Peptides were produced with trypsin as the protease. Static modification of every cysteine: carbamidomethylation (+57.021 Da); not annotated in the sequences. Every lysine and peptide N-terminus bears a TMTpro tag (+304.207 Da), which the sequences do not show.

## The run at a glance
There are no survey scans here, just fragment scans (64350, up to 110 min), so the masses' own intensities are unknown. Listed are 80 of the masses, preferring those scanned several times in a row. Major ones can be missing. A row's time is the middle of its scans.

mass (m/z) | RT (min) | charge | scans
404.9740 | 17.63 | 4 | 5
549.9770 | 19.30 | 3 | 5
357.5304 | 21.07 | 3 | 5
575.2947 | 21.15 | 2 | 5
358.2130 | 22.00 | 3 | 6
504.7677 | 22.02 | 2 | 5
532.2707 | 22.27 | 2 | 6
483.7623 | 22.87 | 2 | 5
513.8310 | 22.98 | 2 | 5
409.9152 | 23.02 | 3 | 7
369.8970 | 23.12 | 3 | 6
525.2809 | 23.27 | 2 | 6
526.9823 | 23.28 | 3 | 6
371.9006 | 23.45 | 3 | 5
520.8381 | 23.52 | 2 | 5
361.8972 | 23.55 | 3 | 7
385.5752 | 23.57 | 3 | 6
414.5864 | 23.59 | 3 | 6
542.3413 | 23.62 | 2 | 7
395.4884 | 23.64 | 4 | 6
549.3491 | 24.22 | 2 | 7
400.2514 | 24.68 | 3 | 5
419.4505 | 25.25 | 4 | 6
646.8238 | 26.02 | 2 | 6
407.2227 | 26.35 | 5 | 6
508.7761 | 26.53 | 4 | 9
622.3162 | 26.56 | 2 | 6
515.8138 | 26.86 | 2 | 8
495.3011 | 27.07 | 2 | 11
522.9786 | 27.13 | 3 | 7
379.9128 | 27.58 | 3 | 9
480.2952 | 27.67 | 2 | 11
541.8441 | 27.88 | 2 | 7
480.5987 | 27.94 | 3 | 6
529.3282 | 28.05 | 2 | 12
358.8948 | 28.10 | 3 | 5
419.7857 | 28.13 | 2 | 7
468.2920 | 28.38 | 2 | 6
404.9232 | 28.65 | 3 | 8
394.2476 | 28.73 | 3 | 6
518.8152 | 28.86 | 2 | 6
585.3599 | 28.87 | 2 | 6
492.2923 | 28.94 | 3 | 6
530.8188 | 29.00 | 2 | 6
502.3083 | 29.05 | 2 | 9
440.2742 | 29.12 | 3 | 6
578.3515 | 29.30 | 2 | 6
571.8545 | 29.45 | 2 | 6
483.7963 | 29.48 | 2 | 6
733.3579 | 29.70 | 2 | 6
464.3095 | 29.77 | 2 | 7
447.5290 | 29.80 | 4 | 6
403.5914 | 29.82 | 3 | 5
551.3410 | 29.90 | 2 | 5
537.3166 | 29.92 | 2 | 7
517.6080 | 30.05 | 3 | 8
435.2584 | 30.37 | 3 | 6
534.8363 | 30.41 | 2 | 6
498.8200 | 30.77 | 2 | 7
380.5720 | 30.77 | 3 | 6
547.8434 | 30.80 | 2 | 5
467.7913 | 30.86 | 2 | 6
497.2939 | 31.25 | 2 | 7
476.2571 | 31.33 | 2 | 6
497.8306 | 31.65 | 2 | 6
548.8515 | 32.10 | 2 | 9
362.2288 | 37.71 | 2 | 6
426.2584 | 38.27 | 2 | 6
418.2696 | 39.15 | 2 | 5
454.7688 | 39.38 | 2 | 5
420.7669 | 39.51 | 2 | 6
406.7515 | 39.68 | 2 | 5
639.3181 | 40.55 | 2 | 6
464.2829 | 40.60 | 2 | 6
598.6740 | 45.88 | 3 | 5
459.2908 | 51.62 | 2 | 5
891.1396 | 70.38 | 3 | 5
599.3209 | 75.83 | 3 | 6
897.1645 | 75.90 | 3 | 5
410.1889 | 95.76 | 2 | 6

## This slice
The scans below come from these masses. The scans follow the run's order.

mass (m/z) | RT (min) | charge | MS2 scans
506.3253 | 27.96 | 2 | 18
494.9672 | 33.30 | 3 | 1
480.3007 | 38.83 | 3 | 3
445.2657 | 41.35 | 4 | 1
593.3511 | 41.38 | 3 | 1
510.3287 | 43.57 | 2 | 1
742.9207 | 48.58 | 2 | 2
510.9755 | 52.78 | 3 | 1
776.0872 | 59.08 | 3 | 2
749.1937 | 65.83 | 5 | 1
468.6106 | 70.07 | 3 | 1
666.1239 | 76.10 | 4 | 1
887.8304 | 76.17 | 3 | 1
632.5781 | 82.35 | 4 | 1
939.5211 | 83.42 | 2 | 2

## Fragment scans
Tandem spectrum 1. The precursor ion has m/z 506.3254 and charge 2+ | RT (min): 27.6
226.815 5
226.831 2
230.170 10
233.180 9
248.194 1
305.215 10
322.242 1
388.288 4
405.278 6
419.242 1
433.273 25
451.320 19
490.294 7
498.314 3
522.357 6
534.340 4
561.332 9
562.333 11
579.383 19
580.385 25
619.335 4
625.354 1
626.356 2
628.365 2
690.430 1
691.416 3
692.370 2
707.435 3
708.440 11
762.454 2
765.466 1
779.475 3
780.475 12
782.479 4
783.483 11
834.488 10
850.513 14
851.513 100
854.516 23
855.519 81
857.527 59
Explained peaks: no ion series assigned
Candidate sequences: unknown

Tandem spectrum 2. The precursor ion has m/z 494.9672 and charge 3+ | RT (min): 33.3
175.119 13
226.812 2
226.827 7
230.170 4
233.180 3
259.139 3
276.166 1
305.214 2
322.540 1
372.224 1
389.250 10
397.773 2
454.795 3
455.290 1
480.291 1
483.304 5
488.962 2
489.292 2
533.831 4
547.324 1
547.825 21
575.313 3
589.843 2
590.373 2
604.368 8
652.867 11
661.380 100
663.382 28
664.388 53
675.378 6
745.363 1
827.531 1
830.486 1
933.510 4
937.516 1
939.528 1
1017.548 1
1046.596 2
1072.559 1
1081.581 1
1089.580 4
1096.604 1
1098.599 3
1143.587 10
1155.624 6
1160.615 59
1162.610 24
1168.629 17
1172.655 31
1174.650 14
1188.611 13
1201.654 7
Explained peaks:
mz,ion
175.119,y1
276.166,y2
389.250,y3
575.313,y5
397.773,b2++
454.795,b3++
483.304,b4++
547.825,b5++
604.368,b6++
259.139,y2-NH3
372.224,y3-NH3
488.962,precursor-H2O+++
489.292,precursor-NH3+++
305.214,tag ion
Candidate sequences:
1. GKNGELTR (prob. 90%)

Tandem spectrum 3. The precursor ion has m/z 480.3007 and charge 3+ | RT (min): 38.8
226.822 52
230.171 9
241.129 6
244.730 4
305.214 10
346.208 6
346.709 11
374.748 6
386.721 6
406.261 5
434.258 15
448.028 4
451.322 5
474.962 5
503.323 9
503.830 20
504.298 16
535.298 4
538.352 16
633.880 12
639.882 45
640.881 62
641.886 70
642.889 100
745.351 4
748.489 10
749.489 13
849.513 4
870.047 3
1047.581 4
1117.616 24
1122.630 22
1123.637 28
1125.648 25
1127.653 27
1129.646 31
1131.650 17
Explained peaks:
mz,ion
451.322,y1
538.352,y2
748.489,y4
374.748,y4++
503.323,y6++
434.258,b1
346.208,b3++
406.261,a1
305.214,tag ion
Candidate sequences:
1. ETRPLSK (prob. 90%)

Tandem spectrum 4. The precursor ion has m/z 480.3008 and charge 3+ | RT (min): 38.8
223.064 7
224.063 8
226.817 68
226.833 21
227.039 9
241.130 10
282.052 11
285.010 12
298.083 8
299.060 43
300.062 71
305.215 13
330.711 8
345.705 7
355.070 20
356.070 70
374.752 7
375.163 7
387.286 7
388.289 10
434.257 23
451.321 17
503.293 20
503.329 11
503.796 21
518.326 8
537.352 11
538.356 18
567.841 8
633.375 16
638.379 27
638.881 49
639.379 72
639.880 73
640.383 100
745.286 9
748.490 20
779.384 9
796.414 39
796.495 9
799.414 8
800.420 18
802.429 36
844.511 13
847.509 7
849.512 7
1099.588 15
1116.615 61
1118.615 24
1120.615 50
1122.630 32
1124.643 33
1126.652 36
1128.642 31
The same precursor as scan 3 and at about the same time. Shared peaks include that scan's b1, y1, y2, y4, y4++ and y6++.
Explained peaks:
mz,ion
451.321,y1
538.356,y2
748.490,y4
374.752,y4++
503.329,y6++
434.257,b1
305.215,tag ion
Candidate sequences:
1. ETRPLSK (prob. 90%)

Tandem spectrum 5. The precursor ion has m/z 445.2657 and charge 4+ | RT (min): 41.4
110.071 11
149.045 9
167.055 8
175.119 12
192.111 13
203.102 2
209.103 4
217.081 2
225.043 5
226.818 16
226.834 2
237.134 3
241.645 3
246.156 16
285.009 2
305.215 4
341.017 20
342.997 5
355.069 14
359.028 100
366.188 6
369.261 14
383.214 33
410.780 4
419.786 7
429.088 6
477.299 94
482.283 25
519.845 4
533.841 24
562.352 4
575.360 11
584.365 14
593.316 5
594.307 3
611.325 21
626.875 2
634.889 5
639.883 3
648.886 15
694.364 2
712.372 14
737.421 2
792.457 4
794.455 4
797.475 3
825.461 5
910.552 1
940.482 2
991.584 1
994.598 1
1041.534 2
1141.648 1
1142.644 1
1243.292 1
Explained peaks:
mz,ion
175.119,y1
246.156,y2
383.214,y3
192.111,y3++
482.283,y4
241.645,y4++
611.325,y5
712.372,y6
825.461,y7
940.482,y8
1041.534,y9
369.261,b1++
419.786,b2++
477.299,b3++
533.841,b4++
584.365,b5++
648.886,b6++
366.188,y3-NH3
593.316,y5-H2O
694.364,y6-H2O
410.780,b2-H2O++
575.360,b5-H2O++
639.883,b6-H2O++
209.103,internal-HA
217.081,internal-TD
237.134,internal-VH
110.071,imm. H
305.215,tag ion
Candidate sequences:
1. KTDLTEVHAR (prob. 99%)

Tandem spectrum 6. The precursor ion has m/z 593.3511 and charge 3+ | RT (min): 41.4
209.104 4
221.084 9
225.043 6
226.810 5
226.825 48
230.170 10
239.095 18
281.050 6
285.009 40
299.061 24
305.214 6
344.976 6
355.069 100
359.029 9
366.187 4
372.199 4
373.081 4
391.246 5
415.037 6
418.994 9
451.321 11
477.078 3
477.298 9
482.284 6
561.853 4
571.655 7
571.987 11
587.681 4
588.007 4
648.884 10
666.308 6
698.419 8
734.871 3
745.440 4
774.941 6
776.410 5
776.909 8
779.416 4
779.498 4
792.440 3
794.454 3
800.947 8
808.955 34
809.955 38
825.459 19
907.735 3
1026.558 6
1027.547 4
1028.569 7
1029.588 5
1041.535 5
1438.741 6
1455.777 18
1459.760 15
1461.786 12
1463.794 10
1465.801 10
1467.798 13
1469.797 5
Same neutral mass as scan 5, at another charge and at about the same time. Recurring here: that scan's b3++, b6++, y4, y7 and y9.
Explained peaks:
mz,ion
482.284,y4
825.459,y7
1041.535,y9
477.298,b3++
648.884,b6++
698.419,b7++
366.187,y3-NH3
587.681,precursor-NH3+++
305.214,tag ion
Candidate sequences:
1. KTDLTEVHAR (prob. 90%)

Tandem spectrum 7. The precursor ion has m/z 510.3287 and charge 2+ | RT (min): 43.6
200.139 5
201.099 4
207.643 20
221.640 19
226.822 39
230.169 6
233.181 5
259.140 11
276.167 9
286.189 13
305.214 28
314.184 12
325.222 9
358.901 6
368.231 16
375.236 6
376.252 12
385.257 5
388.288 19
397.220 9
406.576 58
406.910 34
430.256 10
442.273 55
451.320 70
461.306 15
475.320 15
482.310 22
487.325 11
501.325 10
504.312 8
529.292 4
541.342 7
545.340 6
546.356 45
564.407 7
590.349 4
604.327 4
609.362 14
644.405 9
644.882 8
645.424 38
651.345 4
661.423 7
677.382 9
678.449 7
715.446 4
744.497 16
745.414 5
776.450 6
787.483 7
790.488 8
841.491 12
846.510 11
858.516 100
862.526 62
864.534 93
Explained peaks:
mz,ion
276.167,y2
375.236,y3
545.340,y5
644.405,y6
376.252,b1
475.320,b2
546.356,b3
645.424,b4
744.497,b5
259.140,y2-NH3
501.325,precursor-H2O++
305.214,tag ion
Candidate sequences:
1. AVAVVTR (prob. 95%)

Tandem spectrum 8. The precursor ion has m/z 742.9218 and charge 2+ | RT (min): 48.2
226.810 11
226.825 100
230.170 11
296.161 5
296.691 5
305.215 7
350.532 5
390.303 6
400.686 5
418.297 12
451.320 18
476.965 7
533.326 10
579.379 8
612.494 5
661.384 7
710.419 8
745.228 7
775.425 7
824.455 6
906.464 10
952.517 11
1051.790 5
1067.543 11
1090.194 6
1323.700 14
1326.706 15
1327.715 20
Explained peaks:
mz,ion
451.320,y1
579.379,y2
710.419,y3
824.455,y4
952.517,y5
1067.543,y6
418.297,b1
533.326,b2
661.384,b3
775.425,b4
906.464,b5
390.303,a1
305.215,tag ion
Candidate sequences:
1. IDQNMQK (prob. 99%)

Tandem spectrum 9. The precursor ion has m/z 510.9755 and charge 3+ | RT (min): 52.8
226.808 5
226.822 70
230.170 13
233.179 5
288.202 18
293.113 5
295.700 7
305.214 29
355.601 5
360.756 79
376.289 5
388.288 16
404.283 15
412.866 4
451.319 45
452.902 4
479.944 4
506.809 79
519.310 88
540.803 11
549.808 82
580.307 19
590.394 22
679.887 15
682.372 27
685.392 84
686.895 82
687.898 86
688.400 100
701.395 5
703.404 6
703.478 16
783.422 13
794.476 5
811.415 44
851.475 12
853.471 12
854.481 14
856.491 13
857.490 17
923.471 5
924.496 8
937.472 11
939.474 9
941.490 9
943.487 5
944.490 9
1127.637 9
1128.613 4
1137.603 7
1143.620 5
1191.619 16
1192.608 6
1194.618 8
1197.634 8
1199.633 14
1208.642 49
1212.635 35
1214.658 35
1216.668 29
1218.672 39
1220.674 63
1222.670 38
Explained peaks:
mz,ion
451.319,y1
360.756,y3++
506.809,y5++
1127.637,y6
404.283,b1
519.310,b2
682.372,b3
811.415,b4
924.496,b5
540.803,b6++
590.394,y2-NH3
295.700,y2-NH3++
703.478,y3-NH3
376.289,a1
783.422,a4
305.214,tag ion
Candidate sequences:
1. VDYELRK (prob. 99%)

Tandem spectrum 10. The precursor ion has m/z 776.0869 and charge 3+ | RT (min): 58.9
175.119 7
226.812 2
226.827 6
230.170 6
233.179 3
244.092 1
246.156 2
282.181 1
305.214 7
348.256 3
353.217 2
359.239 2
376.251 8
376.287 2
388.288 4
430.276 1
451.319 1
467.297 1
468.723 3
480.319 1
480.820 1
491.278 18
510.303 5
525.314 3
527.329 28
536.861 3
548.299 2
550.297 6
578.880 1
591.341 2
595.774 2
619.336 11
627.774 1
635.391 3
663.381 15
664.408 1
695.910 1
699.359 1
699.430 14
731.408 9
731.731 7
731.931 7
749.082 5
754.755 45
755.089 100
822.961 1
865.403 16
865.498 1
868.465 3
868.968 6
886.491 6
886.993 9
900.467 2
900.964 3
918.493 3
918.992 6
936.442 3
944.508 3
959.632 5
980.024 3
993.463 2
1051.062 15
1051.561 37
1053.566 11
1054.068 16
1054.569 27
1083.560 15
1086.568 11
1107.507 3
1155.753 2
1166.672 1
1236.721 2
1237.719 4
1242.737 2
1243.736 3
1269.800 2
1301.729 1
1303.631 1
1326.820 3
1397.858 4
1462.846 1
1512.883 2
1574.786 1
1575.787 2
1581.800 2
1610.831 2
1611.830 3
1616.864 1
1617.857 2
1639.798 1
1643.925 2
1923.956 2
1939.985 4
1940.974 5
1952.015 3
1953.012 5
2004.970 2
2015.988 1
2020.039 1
Explained peaks:
mz,ion
175.119,y1
246.156,y2
359.239,y3
430.276,y4
527.329,y5
959.632,y6
480.319,y6++
536.861,y7++
695.910,y10++
918.493,y15++
376.251,b1
491.278,b2
548.299,b3
619.336,b4
865.403,b6
936.442,b7
993.463,b8
1107.507,b9
900.467,b12++
510.303,y5-NH3
1155.753,y8-CH4SO
1269.800,y9-CH4SO
1326.820,y10-CH4SO
1397.858,y11-CH4SO
1512.883,y12-CH4SO
1643.925,y13-CH4SO
886.491,y15-CH4SO++
1303.631,b11-CH4SO
348.256,a1
591.341,a4
754.755,precursor-CH4SO+++
244.092,internal-DGA
282.181,internal-PAL
353.217,internal-PALA
305.214,tag ion
480.820,y6++ isotope
755.089,precursor-CH4SO+++ isotope
886.993,y15-CH4SO++ isotope
900.964,b12++ isotope
918.992,y15++ isotope
Candidate sequences:
1. ADGAMDAGNM[Oxidation]LKPALAR (prob. 99%)

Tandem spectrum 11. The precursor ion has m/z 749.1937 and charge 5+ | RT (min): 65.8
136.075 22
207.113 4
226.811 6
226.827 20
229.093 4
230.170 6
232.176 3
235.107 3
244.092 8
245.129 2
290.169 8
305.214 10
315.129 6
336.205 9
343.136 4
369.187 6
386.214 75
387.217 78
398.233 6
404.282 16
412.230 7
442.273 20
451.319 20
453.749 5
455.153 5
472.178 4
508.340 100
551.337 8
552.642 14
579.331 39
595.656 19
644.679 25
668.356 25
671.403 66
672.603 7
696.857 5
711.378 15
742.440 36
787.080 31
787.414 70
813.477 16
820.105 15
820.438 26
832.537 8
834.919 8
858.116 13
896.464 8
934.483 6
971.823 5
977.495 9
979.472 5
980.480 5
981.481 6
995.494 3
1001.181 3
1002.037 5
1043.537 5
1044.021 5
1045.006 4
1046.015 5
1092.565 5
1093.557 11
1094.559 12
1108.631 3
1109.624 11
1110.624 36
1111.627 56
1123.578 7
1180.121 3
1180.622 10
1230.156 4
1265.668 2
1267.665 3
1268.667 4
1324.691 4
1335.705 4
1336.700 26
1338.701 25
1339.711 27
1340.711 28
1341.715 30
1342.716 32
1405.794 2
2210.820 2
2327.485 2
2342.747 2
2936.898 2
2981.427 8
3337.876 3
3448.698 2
Explained peaks:
mz,ion
451.319,y1
508.340,y2
671.403,y3
336.205,y3++
742.440,y4
813.477,y5
1044.021,y16++
442.273,b1
579.331,b2
290.169,b2++
412.230,b4++
552.642,b9+++
595.656,b10+++
644.679,b11+++
1002.037,b12++
668.356,b12+++
1123.578,b14++
1180.121,b15++
787.080,b15+++
820.105,b16+++
858.116,b17+++
453.749,b5-H2O++
551.337,a2
315.129,internal-AQD
343.136,internal-NNN
472.178,internal-NNNE
136.075,imm. Y
305.214,tag ion
787.414,b15+++ isotope
820.438,b16+++ isotope
Candidate sequences:
1. HHPFTSPKDEFAQDLVNNNEAAYGK (prob. 99%)

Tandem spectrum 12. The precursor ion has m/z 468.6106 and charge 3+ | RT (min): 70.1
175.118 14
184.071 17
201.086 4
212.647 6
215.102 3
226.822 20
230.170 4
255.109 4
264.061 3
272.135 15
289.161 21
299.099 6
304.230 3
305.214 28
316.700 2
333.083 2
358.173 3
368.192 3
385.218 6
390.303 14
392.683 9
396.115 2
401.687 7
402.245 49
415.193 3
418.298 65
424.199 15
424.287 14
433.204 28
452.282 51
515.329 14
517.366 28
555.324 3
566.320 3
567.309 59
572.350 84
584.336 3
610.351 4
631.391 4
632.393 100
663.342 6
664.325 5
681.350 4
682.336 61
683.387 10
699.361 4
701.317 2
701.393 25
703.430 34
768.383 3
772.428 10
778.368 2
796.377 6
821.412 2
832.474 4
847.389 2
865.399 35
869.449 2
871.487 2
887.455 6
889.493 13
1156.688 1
Explained peaks:
mz,ion
175.118,y1
289.161,y2
402.245,y3
515.329,y4
572.350,y5
701.393,y6
772.428,y7
887.455,y8
418.298,b1
517.366,b2
632.393,b3
703.430,b4
832.474,b5
889.493,b6
272.135,y2-NH3
385.218,y3-NH3
555.324,y5-NH3
683.387,y6-H2O
869.449,y8-H2O
871.487,b6-H2O
390.303,a1
201.086,internal-AE
215.102,internal-VD
305.214,tag ion
Candidate sequences:
1. LVDAEGLINR (prob. 99%)

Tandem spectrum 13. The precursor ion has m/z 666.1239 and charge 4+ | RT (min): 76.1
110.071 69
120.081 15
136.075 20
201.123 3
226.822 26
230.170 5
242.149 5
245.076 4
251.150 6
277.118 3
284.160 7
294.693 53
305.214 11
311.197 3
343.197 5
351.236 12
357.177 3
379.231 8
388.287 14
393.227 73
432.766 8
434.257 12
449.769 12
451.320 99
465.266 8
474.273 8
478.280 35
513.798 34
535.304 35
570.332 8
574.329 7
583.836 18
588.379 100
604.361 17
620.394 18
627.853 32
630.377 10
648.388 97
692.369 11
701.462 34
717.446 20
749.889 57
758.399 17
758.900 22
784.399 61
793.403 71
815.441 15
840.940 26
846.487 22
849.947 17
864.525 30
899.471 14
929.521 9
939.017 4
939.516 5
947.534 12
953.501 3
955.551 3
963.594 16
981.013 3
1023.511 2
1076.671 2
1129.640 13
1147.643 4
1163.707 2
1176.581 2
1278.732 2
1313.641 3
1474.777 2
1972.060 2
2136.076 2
Explained peaks:
mz,ion
451.320,y1
588.379,y2
294.693,y2++
701.462,y3
351.236,y3++
864.525,y4
432.766,y4++
963.594,y5
1076.671,y6
1163.707,y7
1278.732,y8
939.017,y14++
434.257,b1
535.304,b2
648.388,b3
393.227,b4++
449.769,b5++
955.551,b6
478.280,b6++
513.798,b7++
627.853,b9++
692.369,b10++
749.889,b11++
793.403,b12++
849.947,b13++
981.013,b15++
630.377,b3-H2O
784.399,b12-H2O++
840.940,b13-H2O++
620.394,a3
201.123,internal-SI
242.149,internal-LGA
245.076,internal-DE
251.150,internal-IH
357.177,internal-GALD
110.071,imm. H
136.075,imm. Y
305.214,tag ion
939.516,y14++ isotope
Candidate sequences:
1. ETIHLGALDEDSIVYIHK (prob. 99%)

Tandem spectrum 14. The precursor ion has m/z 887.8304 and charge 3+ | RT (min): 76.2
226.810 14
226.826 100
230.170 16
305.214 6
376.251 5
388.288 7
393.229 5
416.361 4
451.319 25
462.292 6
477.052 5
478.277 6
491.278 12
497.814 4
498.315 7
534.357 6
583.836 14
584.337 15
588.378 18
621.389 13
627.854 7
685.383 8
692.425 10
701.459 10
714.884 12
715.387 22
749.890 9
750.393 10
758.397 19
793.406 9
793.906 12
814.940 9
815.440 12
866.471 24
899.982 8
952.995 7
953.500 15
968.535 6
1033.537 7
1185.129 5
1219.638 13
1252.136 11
The same neutral mass as scan 13, in a different charge state and at about the same time. Shared peaks include that scan's b4++, b6++, b9++, b11++, b12++, y1, y2 and y3.
Explained peaks:
mz,ion
451.319,y1
588.378,y2
701.459,y3
393.229,b4++
478.277,b6++
627.854,b9++
749.890,b11++
793.406,b12++
305.214,tag ion
750.393,b11++ isotope
793.906,b12++ isotope
Candidate sequences:
1. ETIHLGALDEDSIVYIHK (prob. 90%)

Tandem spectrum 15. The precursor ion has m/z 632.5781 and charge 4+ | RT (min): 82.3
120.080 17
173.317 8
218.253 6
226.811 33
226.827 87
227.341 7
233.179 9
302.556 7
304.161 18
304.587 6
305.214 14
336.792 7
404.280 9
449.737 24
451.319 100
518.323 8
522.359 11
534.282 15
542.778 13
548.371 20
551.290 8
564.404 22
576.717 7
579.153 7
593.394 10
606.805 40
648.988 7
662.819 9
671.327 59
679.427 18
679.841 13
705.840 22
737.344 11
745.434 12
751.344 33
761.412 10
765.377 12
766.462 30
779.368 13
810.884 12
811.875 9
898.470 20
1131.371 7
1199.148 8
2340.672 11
Explained peaks:
mz,ion
451.319,y1
564.404,y2
679.427,y3
766.462,y4
534.282,b2
761.412,b4
898.470,b5
449.737,b5++
542.778,b6++
606.805,b7++
671.327,b8++
751.344,b9++
662.819,b8-NH3++
120.080,imm. F
305.214,tag ion
Candidate sequences:
1. NDINHWQECFISDLK (prob. 99%)

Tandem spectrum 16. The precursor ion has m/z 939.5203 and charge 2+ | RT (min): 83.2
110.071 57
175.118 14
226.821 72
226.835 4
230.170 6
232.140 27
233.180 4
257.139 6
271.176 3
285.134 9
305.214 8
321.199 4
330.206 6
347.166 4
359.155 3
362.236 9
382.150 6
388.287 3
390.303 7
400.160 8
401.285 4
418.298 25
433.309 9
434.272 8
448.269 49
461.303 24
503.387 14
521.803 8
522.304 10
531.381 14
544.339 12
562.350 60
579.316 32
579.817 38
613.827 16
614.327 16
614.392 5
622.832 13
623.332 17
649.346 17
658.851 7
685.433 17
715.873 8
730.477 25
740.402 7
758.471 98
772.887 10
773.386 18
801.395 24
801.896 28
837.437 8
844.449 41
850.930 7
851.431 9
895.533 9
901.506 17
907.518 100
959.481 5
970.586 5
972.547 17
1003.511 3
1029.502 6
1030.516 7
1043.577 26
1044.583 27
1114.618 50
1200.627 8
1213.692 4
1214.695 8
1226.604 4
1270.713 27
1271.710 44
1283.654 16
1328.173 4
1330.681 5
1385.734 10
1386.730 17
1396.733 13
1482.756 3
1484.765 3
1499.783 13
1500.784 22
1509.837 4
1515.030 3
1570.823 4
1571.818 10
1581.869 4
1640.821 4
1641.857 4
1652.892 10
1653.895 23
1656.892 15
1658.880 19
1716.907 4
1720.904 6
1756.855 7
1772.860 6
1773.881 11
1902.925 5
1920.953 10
Explained peaks:
mz,ion
175.118,y1
232.140,y2
347.166,y3
844.449,y8
959.481,y9
1030.516,y10
1200.627,y12
418.298,b1
531.381,b2
1283.654,y13-CH4SO
1396.733,y14-CH4SO
970.586,b7-CH4SO
390.303,a1
503.387,a2
907.518,precursor-CH4SO++
305.214,tag ion
Candidate sequences:
1. LIM[Oxidation]GLADGEVLVDGR (prob. 90%)
Probably co-isolated: GVTPVHFDSANDGVAAASEAVNLLR [z=3] - y3 401.285, b2 461.303, b3 562.350, y6 685.433, b5 758.471, b6 895.533, y8 901.506, y9 972.547, y10 1043.577, y11 1114.618, y12 1213.692, y13 1270.713, y14 1385.734, y15 1499.783, y16 1570.823

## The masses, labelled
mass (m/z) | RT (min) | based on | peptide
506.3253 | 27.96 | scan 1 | no label
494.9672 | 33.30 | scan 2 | GKNGELTR
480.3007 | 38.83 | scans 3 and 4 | ETRPLSK
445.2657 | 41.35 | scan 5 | KTDLTEVHAR
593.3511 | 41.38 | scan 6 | KTDLTEVHAR
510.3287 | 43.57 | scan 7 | AVAVVTR
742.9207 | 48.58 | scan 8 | IDQNMQK
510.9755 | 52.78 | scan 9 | VDYELRK
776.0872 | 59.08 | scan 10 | ADGAMDAGNM[Oxidation]LKPALAR
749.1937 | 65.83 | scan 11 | HHPFTSPKDEFAQDLVNNNEAAYGK
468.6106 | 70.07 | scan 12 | LVDAEGLINR
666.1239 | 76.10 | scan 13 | ETIHLGALDEDSIVYIHK
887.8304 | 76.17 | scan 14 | ETIHLGALDEDSIVYIHK
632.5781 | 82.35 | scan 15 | NDINHWQECFISDLK
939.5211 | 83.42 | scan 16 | LIM[Oxidation]GLADGEVLVDGR